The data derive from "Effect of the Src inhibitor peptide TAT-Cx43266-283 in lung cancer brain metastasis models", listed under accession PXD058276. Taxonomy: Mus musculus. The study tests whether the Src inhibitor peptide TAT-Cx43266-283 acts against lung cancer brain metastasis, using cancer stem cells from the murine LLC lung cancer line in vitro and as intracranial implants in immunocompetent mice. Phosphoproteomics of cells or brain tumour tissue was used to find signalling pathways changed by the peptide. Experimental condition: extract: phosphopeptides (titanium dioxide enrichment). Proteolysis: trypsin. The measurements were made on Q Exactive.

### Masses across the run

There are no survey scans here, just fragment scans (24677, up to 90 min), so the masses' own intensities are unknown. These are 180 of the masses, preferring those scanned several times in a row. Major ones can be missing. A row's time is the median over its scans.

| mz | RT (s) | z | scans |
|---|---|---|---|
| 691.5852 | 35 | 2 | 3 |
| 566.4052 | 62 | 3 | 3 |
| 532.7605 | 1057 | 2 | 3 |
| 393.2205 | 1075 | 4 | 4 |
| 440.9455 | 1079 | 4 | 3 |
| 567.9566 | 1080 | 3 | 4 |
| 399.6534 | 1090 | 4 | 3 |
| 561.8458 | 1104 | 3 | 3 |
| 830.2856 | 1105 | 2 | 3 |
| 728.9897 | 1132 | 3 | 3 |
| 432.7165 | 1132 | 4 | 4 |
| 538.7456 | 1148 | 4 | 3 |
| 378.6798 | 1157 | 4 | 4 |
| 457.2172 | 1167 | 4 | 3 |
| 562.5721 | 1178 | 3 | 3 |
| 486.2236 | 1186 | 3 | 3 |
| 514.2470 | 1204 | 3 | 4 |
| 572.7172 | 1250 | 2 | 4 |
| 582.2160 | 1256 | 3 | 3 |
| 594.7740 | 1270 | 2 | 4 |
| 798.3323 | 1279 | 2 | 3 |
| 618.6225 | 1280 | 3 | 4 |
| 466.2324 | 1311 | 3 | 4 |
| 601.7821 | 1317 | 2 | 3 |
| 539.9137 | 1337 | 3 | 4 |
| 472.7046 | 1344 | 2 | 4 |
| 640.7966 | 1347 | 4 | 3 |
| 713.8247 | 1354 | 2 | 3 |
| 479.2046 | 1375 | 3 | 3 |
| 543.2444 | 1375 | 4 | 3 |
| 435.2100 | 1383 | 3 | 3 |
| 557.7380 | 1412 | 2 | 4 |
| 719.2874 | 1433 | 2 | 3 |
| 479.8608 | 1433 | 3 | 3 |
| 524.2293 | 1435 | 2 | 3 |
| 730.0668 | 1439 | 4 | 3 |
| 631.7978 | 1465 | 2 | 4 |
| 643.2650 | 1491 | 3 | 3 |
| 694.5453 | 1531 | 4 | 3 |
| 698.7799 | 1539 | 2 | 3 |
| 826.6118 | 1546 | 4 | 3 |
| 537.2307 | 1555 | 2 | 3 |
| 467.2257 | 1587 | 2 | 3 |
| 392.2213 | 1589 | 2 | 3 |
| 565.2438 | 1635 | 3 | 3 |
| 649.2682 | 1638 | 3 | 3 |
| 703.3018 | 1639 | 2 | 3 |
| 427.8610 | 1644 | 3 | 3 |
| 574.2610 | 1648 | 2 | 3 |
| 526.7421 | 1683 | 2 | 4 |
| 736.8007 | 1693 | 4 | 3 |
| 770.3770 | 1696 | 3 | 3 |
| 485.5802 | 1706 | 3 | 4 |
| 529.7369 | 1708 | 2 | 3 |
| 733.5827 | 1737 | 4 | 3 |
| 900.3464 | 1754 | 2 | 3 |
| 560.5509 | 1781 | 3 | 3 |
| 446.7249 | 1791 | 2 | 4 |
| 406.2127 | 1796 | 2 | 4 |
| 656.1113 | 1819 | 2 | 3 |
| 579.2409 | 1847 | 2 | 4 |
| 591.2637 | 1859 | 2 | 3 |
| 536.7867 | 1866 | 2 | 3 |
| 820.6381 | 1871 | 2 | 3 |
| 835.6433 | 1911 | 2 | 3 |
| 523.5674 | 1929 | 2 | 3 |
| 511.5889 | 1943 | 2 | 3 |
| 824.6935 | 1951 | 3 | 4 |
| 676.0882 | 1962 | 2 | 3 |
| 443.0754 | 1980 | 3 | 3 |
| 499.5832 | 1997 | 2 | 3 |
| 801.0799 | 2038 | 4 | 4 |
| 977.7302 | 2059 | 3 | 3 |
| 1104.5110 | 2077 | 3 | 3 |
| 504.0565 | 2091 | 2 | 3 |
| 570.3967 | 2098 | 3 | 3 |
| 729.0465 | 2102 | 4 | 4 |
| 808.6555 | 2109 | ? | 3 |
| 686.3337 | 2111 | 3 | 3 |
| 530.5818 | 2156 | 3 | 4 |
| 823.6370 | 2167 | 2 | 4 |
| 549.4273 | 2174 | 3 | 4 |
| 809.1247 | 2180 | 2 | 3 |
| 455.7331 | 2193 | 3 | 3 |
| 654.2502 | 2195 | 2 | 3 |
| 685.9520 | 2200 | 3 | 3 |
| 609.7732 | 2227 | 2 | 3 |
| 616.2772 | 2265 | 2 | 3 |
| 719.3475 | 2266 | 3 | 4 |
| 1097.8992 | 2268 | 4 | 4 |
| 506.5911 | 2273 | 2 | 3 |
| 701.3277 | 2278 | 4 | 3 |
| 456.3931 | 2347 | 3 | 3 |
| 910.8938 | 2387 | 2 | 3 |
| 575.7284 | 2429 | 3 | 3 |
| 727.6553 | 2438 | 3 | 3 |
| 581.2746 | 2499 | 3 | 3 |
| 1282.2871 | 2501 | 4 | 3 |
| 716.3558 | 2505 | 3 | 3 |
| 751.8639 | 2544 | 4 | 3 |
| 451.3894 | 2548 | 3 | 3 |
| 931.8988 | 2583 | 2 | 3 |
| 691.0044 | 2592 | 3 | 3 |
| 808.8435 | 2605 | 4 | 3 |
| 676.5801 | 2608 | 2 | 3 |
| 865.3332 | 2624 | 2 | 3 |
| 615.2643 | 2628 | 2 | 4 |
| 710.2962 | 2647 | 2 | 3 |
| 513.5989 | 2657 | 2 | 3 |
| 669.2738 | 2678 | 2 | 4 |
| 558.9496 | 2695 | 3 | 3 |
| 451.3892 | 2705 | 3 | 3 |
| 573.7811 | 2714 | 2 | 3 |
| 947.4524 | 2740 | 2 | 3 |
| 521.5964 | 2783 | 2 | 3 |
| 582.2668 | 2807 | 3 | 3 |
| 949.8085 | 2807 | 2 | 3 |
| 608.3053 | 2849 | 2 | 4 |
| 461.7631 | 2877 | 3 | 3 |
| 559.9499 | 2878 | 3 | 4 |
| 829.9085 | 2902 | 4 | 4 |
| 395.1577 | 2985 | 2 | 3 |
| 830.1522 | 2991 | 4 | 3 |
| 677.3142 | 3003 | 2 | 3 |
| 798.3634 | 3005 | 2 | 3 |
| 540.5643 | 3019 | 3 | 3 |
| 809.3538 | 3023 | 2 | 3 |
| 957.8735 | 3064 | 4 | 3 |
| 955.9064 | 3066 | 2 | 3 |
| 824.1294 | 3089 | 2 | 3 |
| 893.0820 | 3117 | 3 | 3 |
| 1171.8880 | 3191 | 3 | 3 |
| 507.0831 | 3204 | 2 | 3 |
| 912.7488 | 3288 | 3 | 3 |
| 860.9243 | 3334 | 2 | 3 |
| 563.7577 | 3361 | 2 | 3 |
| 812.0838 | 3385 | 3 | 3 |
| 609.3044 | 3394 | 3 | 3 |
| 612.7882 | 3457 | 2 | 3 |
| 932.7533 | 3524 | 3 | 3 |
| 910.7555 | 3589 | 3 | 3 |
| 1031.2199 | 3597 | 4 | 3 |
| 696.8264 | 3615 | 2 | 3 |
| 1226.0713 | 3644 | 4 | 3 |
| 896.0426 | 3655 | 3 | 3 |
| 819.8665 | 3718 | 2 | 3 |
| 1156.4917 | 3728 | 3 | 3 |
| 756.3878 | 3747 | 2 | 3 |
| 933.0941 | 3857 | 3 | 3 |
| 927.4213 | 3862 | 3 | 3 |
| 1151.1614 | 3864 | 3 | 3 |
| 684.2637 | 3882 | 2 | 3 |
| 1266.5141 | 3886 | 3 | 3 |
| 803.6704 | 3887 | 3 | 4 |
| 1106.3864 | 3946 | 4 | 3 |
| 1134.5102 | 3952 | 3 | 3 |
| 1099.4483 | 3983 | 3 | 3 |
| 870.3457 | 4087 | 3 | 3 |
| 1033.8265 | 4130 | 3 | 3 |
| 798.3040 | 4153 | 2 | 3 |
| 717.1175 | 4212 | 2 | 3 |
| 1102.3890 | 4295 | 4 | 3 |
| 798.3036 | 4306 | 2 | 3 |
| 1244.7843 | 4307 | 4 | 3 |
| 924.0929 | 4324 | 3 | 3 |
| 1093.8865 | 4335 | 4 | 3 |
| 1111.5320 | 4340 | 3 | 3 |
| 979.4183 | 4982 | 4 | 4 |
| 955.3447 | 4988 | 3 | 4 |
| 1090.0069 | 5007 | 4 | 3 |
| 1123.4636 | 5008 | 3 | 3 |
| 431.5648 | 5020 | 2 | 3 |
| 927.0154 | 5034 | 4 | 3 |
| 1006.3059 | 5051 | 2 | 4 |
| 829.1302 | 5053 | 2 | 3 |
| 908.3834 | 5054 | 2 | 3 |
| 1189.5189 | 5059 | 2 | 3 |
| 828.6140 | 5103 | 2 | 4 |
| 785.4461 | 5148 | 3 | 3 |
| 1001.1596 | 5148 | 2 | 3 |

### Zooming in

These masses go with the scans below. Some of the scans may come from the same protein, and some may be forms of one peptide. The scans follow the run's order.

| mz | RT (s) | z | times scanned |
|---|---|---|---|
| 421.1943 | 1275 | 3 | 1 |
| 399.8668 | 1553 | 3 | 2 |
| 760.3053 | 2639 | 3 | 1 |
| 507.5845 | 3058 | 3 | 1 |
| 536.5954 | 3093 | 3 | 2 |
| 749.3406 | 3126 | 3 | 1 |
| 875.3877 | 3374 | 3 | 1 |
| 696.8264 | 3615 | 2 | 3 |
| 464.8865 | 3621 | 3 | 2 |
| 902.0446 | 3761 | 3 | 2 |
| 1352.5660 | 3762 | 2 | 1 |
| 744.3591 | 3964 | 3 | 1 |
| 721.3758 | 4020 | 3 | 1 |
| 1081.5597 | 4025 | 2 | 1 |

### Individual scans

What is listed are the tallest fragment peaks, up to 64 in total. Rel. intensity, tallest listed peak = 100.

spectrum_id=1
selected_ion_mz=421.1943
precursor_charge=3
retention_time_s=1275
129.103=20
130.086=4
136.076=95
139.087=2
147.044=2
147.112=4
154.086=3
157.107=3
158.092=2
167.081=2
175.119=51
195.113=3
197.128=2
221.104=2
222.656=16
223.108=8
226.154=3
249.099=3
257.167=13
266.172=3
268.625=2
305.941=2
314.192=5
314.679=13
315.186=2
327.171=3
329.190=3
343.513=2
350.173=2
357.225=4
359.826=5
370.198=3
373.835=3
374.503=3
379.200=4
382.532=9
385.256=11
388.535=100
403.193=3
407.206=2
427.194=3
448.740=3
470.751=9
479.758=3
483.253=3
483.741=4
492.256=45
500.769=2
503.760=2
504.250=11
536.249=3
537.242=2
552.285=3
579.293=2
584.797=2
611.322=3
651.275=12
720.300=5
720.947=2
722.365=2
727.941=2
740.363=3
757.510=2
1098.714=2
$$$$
Suggested sequence: YSREDS(+79.97)IRR
Confidence: secure, 99%
Alternative assignments: none
Peak identities: 175.12 is y1 +R | 222.66 is y3++ +IR | 407.21 is b3 +YSR | 536.25 is b4 +E | 268.63 is b4++ | 651.28 is b5 +D | 157.11 is y1-H2O | 158.09 is y1-NH3 | 314.19 is y2-NH3 | 257.17 is y4-H3PO4++ | 314.68 is y5-H3PO4++ | 379.20 is y6-H3PO4++ | 500.77 is y8-H3PO4++ | 720.30 is b6-H3PO4 | 223.11 is a2 | 388.54 is prec-H3PO4+++ | 136.08 is imm Y

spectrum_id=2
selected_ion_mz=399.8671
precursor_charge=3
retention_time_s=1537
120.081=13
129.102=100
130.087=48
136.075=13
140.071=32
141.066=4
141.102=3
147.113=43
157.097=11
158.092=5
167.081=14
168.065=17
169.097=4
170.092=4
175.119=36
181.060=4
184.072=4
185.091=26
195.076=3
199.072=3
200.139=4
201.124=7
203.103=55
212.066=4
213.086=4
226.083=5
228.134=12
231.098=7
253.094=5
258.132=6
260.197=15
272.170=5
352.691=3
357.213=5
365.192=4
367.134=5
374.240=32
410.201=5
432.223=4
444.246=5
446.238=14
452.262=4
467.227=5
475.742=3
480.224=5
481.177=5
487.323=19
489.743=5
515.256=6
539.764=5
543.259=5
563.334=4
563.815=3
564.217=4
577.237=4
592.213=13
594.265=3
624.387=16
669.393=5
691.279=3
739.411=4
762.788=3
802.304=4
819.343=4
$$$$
Suggested sequence: TENNDHINLK
Confidence: secure, 98%
Alternative assignments: none
Peak identities: 147.11 is y1 +K | 260.20 is y2 +L | 374.24 is y3 +N | 487.32 is y4 +I | 624.39 is y5 +H | 739.41 is y6 +D | 231.10 is b2 +TE | 129.10 is y1-H2O | 130.09 is y1-NH3 | 357.21 is y3-NH3 | 475.74 is y8-NH3++ | 539.76 is y9-H2O++ | 213.09 is b2-H2O | 203.10 is a2 | 365.19 is int. HIN | 367.13 is int. NDH | 480.22 is int. NDHI | 481.18 is int. NNDH

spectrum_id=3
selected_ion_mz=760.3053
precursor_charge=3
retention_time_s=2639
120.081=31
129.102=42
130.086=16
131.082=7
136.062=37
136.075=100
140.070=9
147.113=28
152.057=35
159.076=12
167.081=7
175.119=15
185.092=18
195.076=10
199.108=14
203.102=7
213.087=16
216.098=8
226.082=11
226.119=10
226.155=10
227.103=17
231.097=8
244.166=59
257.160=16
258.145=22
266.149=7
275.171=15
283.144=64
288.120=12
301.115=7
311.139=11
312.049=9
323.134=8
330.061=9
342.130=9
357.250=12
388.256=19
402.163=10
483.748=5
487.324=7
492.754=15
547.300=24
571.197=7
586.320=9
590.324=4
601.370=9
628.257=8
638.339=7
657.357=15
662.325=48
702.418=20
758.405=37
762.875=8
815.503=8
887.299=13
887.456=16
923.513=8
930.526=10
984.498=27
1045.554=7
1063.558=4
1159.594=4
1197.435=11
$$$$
Suggested sequence: YFDNKDDDS(+79.97)DPETANDLPK
Confidence: secure, 99%
Alternative assignments: none
Peak identities: 147.11 is y1 +K | 244.17 is y2 +P | 357.25 is y3 +L | 586.32 is y5 +ND | 657.36 is y6 +A | 758.41 is y7 +T | 984.50 is y9 +PE | 492.75 is y9++ | 311.14 is b2 +YF | 129.10 is y1-H2O | 130.09 is y1-NH3 | 226.16 is y2-H2O | 483.75 is y9-H2O++ | 1197.44 is b10-H3PO4 | 283.14 is a2 | 185.09 is int. DP-CO | 199.11 is int. PE-CO | 203.10 is int. ET-CO | 213.09 is int. DP | 227.10 is int. PE | 231.10 is int. ET | 301.12 is int. AND | 342.13 is int. DPE | 402.16 is int. TAND | 628.26 is int. PETAND | 120.08 is imm F | 136.08 is imm Y

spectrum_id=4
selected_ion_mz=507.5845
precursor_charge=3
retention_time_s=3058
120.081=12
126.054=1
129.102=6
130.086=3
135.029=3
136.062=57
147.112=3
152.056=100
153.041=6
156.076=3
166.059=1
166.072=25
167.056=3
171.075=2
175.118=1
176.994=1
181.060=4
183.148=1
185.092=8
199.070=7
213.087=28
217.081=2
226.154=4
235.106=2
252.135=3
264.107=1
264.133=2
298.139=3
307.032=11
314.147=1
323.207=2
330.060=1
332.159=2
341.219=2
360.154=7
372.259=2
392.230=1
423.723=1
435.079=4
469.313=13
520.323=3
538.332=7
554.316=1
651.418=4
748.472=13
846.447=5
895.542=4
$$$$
Suggested sequence: ESVPDFPLS(+79.97)PPKK
Confidence: secure, 99%
Alternative assignments: none
Peak identities: 147.11 is y1 +K | 372.26 is y3 +PK | 469.31 is y4 +P | 846.45 is y7 +PLS(+79.97) | 423.72 is y7++ | 217.08 is b2 +ES | 129.10 is y1-H2O | 130.09 is y1-NH3 | 538.33 is y5-H3PO4 | 651.42 is y6-H3PO4 | 748.47 is y7-H3PO4 | 895.54 is y8-H3PO4 | 554.32 is y10-H3PO4++ | 199.07 is b2-H2O | 298.14 is b3-H2O | 323.21 is int. PPK | 360.15 is int. PDF | 120.08 is imm F

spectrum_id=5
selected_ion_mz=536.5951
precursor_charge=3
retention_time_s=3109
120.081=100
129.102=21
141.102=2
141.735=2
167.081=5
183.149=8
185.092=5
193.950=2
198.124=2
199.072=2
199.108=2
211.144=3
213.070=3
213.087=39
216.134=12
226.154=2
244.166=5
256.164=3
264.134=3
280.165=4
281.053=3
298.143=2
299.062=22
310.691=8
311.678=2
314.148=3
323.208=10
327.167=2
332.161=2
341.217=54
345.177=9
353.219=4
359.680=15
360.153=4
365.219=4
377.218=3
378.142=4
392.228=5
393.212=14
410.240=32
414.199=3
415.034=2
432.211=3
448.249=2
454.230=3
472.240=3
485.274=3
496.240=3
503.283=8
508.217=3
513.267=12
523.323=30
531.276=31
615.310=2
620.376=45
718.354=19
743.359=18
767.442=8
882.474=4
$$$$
Suggested sequence: SKESVPDFPLS(+79.97)PPK
Confidence: secure, 99%
Alternative assignments: none
Peak identities: 244.17 is y2 +PK | 341.22 is y3 +P | 508.22 is y4 +S(+79.97) | 718.35 is y6 +PL | 359.68 is y6++ | 216.13 is b2 +SK | 345.18 is b3 +E | 432.21 is b4 +S | 531.28 is b5 +V | 743.36 is b7 +PD | 129.10 is y1-H2O | 226.15 is y2-H2O | 323.21 is y3-H2O | 410.24 is y4-H3PO4 | 523.32 is y5-H3PO4 | 620.38 is y6-H3PO4 | 310.69 is y6-H3PO4++ | 767.44 is y7-H3PO4 | 882.47 is y8-H3PO4 | 198.12 is b2-H2O | 199.11 is b2-NH3 | 327.17 is b3-H2O | 414.20 is b4-H2O | 513.27 is b5-H2O | 503.28 is a5 | 183.15 is int. PL-CO | 185.09 is int. PD-CO | 211.14 is int. PL | 213.09 is int. PD | 360.15 is int. PDF | 378.14 is int. PLS(+79.97) | 120.08 is imm F

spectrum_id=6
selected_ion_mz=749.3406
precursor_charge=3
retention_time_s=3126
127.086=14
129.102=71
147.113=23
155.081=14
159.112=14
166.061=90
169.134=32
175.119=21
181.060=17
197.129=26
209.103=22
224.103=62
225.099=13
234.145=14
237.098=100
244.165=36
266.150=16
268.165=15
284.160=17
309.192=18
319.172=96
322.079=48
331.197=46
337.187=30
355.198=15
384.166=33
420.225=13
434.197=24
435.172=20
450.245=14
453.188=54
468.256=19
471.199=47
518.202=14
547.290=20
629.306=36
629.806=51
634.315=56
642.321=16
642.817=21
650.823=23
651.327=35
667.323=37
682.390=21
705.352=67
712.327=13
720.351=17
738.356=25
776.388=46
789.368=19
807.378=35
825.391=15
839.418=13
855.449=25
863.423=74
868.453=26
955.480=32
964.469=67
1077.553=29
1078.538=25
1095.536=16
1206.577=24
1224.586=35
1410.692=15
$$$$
Suggested sequence: not identified

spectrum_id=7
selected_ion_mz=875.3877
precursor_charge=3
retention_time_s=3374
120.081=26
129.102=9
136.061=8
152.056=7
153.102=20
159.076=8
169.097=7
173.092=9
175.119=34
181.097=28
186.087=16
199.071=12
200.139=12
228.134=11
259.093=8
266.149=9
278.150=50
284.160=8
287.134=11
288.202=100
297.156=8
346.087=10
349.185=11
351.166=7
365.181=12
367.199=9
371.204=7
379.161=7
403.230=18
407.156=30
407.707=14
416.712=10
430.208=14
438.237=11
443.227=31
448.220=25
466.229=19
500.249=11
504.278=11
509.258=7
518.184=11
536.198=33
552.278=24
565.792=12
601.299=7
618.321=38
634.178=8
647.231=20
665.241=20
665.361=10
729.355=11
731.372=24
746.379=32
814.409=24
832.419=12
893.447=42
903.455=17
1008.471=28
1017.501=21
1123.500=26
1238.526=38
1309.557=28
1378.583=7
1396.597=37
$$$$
Suggested sequence: T(+79.97)PPSTPPATANLSADDDFQNTDLR
Confidence: probable, 85%
Alternative assignments: TPPS(+79.97)TPPATANLSADDDFQNTDLR - outside chance, 5%; TPPST(+79.97)PPATANLSADDDFQNTDLR - outside chance, 5%
Peak identities (best match): 175.12 is y1 +R | 288.20 is y2 +L | 403.23 is y3 +D | 504.28 is y4 +T | 618.32 is y5 +N | 746.38 is y6 +Q | 893.45 is y7 +F | 1008.47 is y8 +D | 1123.50 is y9 +D | 1238.53 is y10 +D | 1309.56 is y11 +A | 1396.60 is y12 +S | 601.30 is y5-NH3 | 729.36 is y6-NH3 | 1378.58 is y12-H2O | 181.10 is b2-H3PO4 | 278.15 is b3-H3PO4 | 365.18 is b4-H3PO4 | 466.23 is b5-H3PO4 | 731.37 is b8-H3PO4 | 832.42 is b9-H3PO4 | 903.46 is b10-H3PO4 | 1017.50 is b11-H3PO4 | 159.08 is int. SA | 169.10 is int. PA | 173.09 is int. AT | 186.09 is int. AN | 200.14 is int. NL-CO | 228.13 is int. NL | 266.15 is int. PPA | 287.13 is int. TAN | 346.09 is int. DDD | 367.20 is int. TPPA | 438.24 is int. PPATA | 552.28 is int. PPATAN | 120.08 is imm F

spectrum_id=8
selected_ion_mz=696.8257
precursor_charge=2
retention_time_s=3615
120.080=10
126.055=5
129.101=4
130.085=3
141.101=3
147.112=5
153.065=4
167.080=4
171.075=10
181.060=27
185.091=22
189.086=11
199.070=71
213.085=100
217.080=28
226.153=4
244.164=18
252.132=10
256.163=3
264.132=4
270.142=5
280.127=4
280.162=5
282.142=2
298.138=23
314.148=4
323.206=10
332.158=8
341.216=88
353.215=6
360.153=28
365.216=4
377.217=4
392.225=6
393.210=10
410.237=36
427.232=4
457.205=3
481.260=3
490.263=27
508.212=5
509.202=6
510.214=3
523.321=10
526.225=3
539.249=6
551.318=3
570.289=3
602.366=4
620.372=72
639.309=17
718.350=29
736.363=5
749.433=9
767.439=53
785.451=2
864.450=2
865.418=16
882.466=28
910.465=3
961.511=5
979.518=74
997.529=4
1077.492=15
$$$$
Compared with scan 4, this peptide measures about 128.09 Da lighter. The peaks in common include scan 4's b2 and y1. Moved by the same mass: scan 4's y3 to 244.16 (y2 here), y4 to 341.22 (y3 here), y7 to 718.35 (y6 here).
Suggested sequence: ESVPDFPLS(+79.97)PPK
Confidence: secure, 99%
Alternative assignments: none
Peak identities: 147.11 is y1 +K | 244.16 is y2 +P | 341.22 is y3 +P | 508.21 is y4 +S(+79.97) | 718.35 is y6 +PL | 865.42 is y7 +F | 1077.49 is y9 +PD | 539.25 is y9++ | 217.08 is b2 +ES | 129.10 is y1-H2O | 130.09 is y1-NH3 | 226.15 is y2-H2O | 323.21 is y3-H2O | 410.24 is y4-H3PO4 | 523.32 is y5-H3PO4 | 620.37 is y6-H3PO4 | 767.44 is y7-H3PO4 | 882.47 is y8-H3PO4 | 979.52 is y9-H3PO4 | 490.26 is y9-H3PO4++ | 199.07 is b2-H2O | 298.14 is b3-H2O | 510.21 is b5-H2O | 189.09 is a2 | 185.09 is int. PD-CO | 213.09 is int. PD | 360.15 is int. PDF | 457.21 is int. PDFP | 570.29 is int. PDFPL | 120.08 is imm F

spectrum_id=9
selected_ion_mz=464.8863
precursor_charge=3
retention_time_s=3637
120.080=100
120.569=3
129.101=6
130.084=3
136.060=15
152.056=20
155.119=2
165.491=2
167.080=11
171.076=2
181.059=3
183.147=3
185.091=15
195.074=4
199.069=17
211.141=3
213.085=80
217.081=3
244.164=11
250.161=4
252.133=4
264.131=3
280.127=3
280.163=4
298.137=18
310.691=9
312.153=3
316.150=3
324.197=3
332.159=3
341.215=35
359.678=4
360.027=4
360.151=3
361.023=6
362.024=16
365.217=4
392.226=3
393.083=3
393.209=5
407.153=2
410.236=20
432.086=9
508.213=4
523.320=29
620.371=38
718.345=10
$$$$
The same neutral mass as scan 8, at another charge and at about the same time. The peaks in common include that scan's b2, y2, y3, y4 and y6.
Suggested sequence: ESVPDFPLS(+79.97)PPK
Confidence: secure, 99%
Alternative assignments: none
Peak identities: 244.16 is y2 +PK | 341.22 is y3 +P | 508.21 is y4 +S(+79.97) | 718.35 is y6 +PL | 359.68 is y6++ | 217.08 is b2 +ES | 316.15 is b3 +V | 129.10 is y1-H2O | 130.08 is y1-NH3 | 410.24 is y4-H3PO4 | 523.32 is y5-H3PO4 | 620.37 is y6-H3PO4 | 310.69 is y6-H3PO4++ | 199.07 is b2-H2O | 298.14 is b3-H2O | 183.15 is int. PL-CO | 185.09 is int. PD-CO | 211.14 is int. PL | 213.09 is int. PD | 312.15 is int. VPD | 360.15 is int. PDF | 120.08 is imm F

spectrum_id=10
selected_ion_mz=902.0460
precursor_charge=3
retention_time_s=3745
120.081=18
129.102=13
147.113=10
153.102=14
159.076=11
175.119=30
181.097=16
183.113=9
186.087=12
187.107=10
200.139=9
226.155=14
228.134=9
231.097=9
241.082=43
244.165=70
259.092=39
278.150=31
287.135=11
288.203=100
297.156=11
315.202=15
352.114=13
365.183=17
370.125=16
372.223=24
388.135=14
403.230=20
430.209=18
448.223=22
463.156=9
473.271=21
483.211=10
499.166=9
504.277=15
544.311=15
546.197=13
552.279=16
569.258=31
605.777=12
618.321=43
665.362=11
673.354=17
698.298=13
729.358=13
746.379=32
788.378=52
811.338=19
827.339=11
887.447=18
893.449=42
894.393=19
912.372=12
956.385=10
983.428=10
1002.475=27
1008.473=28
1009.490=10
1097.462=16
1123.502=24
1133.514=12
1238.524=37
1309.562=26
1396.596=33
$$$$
Against scan 7, this peptide measures about 79.97 Da heavier. Recurring here: that scan's y5, y6, y7, y8, y9, y10, y11 and y12.
Suggested sequence: T(+79.97)PPST(+79.97)PPATANLSADDDFQNTDLR
Confidence: probable, 85%
Alternative assignments: T(+79.97)PPS(+79.97)TPPATANLSADDDFQNTDLR - outside chance, 5%
Peak identities (best match): 175.12 is y1 +R | 288.20 is y2 +L | 403.23 is y3 +D | 504.28 is y4 +T | 618.32 is y5 +N | 746.38 is y6 +Q | 893.45 is y7 +F | 1008.47 is y8 +D | 1123.50 is y9 +D | 1238.52 is y10 +D | 1309.56 is y11 +A | 1396.60 is y12 +S | 463.16 is b4 | 729.36 is y6-NH3 | 181.10 is b2-H3PO4 | 278.15 is b3-H3PO4 | 365.18 is b4-H3PO4 | 546.20 is b5-H3PO4 | 811.34 is b8-H3PO4 | 983.43 is b10-H3PO4 | 1097.46 is b11-H3PO4 | 159.08 is int. SA | 186.09 is int. AN | 200.14 is int. NL-CO | 228.13 is int. NL | 287.14 is int. TAN | 552.28 is int. PPATAN | 120.08 is imm F

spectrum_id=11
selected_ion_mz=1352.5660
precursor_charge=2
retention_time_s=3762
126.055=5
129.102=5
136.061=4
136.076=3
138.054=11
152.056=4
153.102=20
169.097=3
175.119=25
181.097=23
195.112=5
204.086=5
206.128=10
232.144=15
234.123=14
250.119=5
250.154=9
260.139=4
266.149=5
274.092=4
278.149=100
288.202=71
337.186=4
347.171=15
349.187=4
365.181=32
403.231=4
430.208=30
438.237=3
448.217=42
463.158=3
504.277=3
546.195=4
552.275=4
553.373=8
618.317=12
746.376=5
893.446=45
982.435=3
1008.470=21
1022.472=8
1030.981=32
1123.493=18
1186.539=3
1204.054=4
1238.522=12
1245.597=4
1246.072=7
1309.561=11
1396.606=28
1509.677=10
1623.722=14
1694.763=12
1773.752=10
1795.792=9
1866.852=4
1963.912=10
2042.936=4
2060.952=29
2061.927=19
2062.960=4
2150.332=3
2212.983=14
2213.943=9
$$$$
The same neutral mass as scan 10, at another charge and at about the same time. Recurring here: that scan's y5, y6, y7, y8, y9, y10, y11 and y12.
Suggested sequence: T(+79.97)PPST(+79.97)PPATANLSADDDFQNTDLR
Confidence: probable, 95%
Alternative assignments: none
Peak identities: 175.12 is y1 +R | 288.20 is y2 +L | 403.23 is y3 +D | 504.28 is y4 +T | 618.32 is y5 +N | 746.38 is y6 +Q | 893.45 is y7 +F | 1008.47 is y8 +D | 1123.49 is y9 +D | 1238.52 is y10 +D | 1309.56 is y11 +A | 1396.61 is y12 +S | 1509.68 is y13 +L | 1623.72 is y14 +N | 1694.76 is y15 +A | 1795.79 is y16 +T | 1866.85 is y17 +A | 1963.91 is y18 +P | 982.44 is y18++ | 2060.95 is y19 +P | 1030.98 is y19++ | 463.16 is b4 | 2042.94 is y19-H2O | 1022.47 is y19-NH3++ | 181.10 is b2-H3PO4 | 278.15 is b3-H3PO4 | 365.18 is b4-H3PO4 | 546.20 is b5-H3PO4 | 169.10 is int. PA | 195.11 is int. PP | 266.15 is int. PPA | 438.24 is int. PPATA | 552.28 is int. PPATAN

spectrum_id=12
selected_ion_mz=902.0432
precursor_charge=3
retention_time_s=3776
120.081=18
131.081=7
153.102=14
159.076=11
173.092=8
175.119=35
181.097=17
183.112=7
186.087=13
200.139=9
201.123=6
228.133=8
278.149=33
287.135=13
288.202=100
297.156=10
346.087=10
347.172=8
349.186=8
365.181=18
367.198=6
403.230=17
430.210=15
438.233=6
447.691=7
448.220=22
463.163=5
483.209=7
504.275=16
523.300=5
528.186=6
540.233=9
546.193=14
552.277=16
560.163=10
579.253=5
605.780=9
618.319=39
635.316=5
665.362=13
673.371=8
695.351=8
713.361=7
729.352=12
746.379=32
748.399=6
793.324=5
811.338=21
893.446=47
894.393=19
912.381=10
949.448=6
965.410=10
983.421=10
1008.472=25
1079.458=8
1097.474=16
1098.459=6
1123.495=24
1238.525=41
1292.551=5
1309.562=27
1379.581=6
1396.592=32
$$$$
The same precursor as scan 10. Recurring here: that scan's y5, y6, y7, y8, y9, y10, y11 and y12.
Suggested sequence: T(+79.97)PPST(+79.97)PPATANLSADDDFQNTDLR
Confidence: probable, 85%
Alternative assignments: T(+79.97)PPS(+79.97)TPPATANLSADDDFQNTDLR - outside chance, 5%
Peak identities (best match): 175.12 is y1 +R | 288.20 is y2 +L | 403.23 is y3 +D | 504.28 is y4 +T | 618.32 is y5 +N | 746.38 is y6 +Q | 893.45 is y7 +F | 1008.47 is y8 +D | 1123.50 is y9 +D | 1238.53 is y10 +D | 1309.56 is y11 +A | 1396.59 is y12 +S | 463.16 is b4 | 729.35 is y6-NH3 | 181.10 is b2-H3PO4 | 278.15 is b3-H3PO4 | 365.18 is b4-H3PO4 | 546.19 is b5-H3PO4 | 811.34 is b8-H3PO4 | 912.38 is b9-H3PO4 | 983.42 is b10-H3PO4 | 131.08 is int. SA-CO | 159.08 is int. SA | 173.09 is int. AT | 183.11 is int. LS-H2O | 186.09 is int. AN | 200.14 is int. NL-CO | 201.12 is int. LS | 228.13 is int. NL | 287.14 is int. TAN | 346.09 is int. DDD | 367.20 is int. PPAT | 438.23 is int. PPATA | 552.28 is int. PPATAN | 120.08 is imm F

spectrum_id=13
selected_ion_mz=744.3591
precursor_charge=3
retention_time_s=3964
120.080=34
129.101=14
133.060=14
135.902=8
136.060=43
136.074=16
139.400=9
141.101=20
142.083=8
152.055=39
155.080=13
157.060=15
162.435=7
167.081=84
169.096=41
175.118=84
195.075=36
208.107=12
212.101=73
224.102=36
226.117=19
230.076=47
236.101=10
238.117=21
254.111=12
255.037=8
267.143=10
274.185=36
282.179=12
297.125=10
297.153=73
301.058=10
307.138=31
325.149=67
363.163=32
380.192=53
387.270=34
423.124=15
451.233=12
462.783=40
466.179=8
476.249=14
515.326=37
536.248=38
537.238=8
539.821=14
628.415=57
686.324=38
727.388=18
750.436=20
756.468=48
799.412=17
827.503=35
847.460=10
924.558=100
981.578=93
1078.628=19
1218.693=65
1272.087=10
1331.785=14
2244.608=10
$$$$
Suggested sequence: SS(+79.97)PAPNPALAS(+79.97)PGPAQLQLVR
Confidence: probable, 85%
Alternative assignments: S(+79.97)SPAPNPALAS(+79.97)PGPAQLQLVR - outside chance, 10%
Peak identities (best match): 175.12 is y1 +R | 274.19 is y2 +V | 387.27 is y3 +L | 515.33 is y4 +Q | 628.42 is y5 +L | 756.47 is y6 +Q | 827.50 is y7 +A | 924.56 is y8 +P | 462.78 is y8++ | 981.58 is y9 +G | 1078.63 is y10 +P | 539.82 is y10++ | 255.04 is b2 +SS(+79.97) | 423.12 is b4 +PA | 1218.69 is y12-H3PO4 | 1331.79 is y13-H3PO4 | 750.44 is y15-H3PO4++ | 157.06 is b2-H3PO4 | 254.11 is b3-H3PO4 | 325.15 is b4-H3PO4 | 536.25 is b6-H3PO4 | 141.10 is int. PA-CO | 155.08 is int. PG | 169.10 is int. PA | 212.10 is int. PN | 226.12 is int. GPA | 282.18 is int. PAL | 297.15 is int. PAQ | 380.19 is int. PAPN

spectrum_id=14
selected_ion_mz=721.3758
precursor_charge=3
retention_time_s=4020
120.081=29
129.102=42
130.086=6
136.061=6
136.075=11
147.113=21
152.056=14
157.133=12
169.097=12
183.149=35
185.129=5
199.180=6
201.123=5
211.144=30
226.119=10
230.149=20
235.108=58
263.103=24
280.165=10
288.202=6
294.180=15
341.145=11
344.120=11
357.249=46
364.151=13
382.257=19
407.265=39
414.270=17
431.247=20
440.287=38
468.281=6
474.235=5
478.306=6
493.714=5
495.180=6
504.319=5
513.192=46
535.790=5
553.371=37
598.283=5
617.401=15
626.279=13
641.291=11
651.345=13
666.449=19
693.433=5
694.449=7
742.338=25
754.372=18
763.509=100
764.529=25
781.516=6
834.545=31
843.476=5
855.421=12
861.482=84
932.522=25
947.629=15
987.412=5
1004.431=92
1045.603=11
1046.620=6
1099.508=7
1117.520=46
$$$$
Suggested sequence: DFTKPQDGDIIAPLIT(+79.97)PLK
Confidence: secure, 99%
Alternative assignments: none
Peak identities: 147.11 is y1 +K | 357.25 is y3 +PL | 651.35 is y5 +IT(+79.97) | 861.48 is y7 +PL | 431.25 is y7++ | 932.52 is y8 +A | 1045.60 is y9 +I | 263.10 is b2 +DF | 364.15 is b3 +T | 1004.43 is b9 | 1117.52 is b10 +I | 129.10 is y1-H2O | 130.09 is y1-NH3 | 440.29 is y4-H3PO4 | 553.37 is y5-H3PO4 | 666.45 is y6-H3PO4 | 763.51 is y7-H3PO4 | 843.48 is y7-H2O | 382.26 is y7-H3PO4++ | 834.55 is y8-H3PO4 | 947.63 is y9-H3PO4 | 474.24 is b4-H2O | 987.41 is b9-NH3 | 493.71 is b9-H2O++ | 1099.51 is b10-H2O | 235.11 is a2 | 157.13 is int. IA-CO | 169.10 is int. AP | 183.15 is int. PL-CO | 185.13 is int. IA | 211.14 is int. PL | 226.12 is int. PQ | 230.15 is int. TK | 341.15 is int. PQD | 513.19 is int. PQDGD | 626.28 is int. PQDGDI | 120.08 is imm F

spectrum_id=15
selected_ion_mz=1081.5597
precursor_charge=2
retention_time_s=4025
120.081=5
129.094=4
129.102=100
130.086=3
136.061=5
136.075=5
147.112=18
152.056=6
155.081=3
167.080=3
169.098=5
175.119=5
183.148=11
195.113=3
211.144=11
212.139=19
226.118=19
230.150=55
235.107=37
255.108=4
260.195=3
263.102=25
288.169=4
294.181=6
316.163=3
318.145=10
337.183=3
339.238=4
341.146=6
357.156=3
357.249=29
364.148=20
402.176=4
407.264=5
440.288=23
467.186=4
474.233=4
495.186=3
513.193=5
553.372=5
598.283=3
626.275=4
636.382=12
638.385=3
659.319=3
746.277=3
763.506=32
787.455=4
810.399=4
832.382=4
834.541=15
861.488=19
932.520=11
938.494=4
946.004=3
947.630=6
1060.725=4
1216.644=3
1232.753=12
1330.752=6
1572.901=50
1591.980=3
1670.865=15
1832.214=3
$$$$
The same neutral mass as scan 14, in a different charge state and at about the same time. Shared peaks include scan 14's b2, b3, y1, y3, y7 and y8.
Suggested sequence: DFTKPQDGDIIAPLIT(+79.97)PLK
Confidence: secure, 99%
Alternative assignments: none
Peak identities: 147.11 is y1 +K | 260.20 is y2 +L | 357.25 is y3 +P | 861.49 is y7 | 932.52 is y8 +A | 1330.75 is y12 | 1670.87 is y15 +PQD | 263.10 is b2 +DF | 364.15 is b3 +T | 832.38 is b7 | 129.10 is y1-H2O | 130.09 is y1-NH3 | 339.24 is y3-H2O | 440.29 is y4-H3PO4 | 553.37 is y5-H3PO4 | 763.51 is y7-H3PO4 | 834.54 is y8-H3PO4 | 947.63 is y9-H3PO4 | 1060.73 is y10-H3PO4 | 1232.75 is y12-H3PO4 | 1572.90 is y15-H3PO4 | 474.23 is b4-H2O | 235.11 is a2 | 169.10 is int. AP | 183.15 is int. PL-CO | 211.14 is int. PL | 212.14 is int. TK-H2O | 226.12 is int. PQ | 230.15 is int. TK | 341.15 is int. PQD | 513.19 is int. PQDGD | 626.28 is int. PQDGDI | 120.08 is imm F

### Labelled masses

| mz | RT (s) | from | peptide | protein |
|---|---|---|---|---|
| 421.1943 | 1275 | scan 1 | YSREDS(+79.97)IRR | Psd3 |
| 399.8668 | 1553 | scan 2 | TENNDHINLK | Sumo2 |
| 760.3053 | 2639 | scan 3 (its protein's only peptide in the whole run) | YFDNKDDDS(+79.97)DPETANDLPK | Znf639 (rests on one peptide) |
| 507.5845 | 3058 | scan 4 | ESVPDFPLS(+79.97)PPKK | Stmn1 |
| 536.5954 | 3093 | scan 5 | SKESVPDFPLS(+79.97)PPK | Stmn1 |
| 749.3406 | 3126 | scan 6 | not assigned | - |
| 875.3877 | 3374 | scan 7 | T(+79.97)PPSTPPATANLSADDDFQNTDLR (site uncertain) | Samhd1 |
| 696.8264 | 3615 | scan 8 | ESVPDFPLS(+79.97)PPK | Stmn1 |
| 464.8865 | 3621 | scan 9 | ESVPDFPLS(+79.97)PPK | Stmn1 |
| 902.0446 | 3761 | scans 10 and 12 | T(+79.97)PPST(+79.97)PPATANLSADDDFQNTDLR (site uncertain) | Samhd1 |
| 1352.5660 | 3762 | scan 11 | T(+79.97)PPST(+79.97)PPATANLSADDDFQNTDLR | Samhd1 |
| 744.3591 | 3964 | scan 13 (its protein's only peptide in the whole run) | SS(+79.97)PAPNPALAS(+79.97)PGPAQLQLVR (site uncertain) | Kank3 (rests on one peptide) |
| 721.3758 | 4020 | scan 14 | DFTKPQDGDIIAPLIT(+79.97)PLK | Samhd1 |
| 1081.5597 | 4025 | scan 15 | DFTKPQDGDIIAPLIT(+79.97)PLK | Samhd1 |

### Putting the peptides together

- Scans 4, 5, 8 and 9: 3 peptides of Stathmin (Stmn1, P54227). These scans cover residues 28-42 of its 149 residues.
- Scans 7, 10, 11, 12, 14 and 15: 2 peptides of Deoxynucleoside triphosphate triphosphohydrolase SAMHD1 (Samhd1, Q60710). These scans cover residues 52-75 and 619-637 of its 658 residues.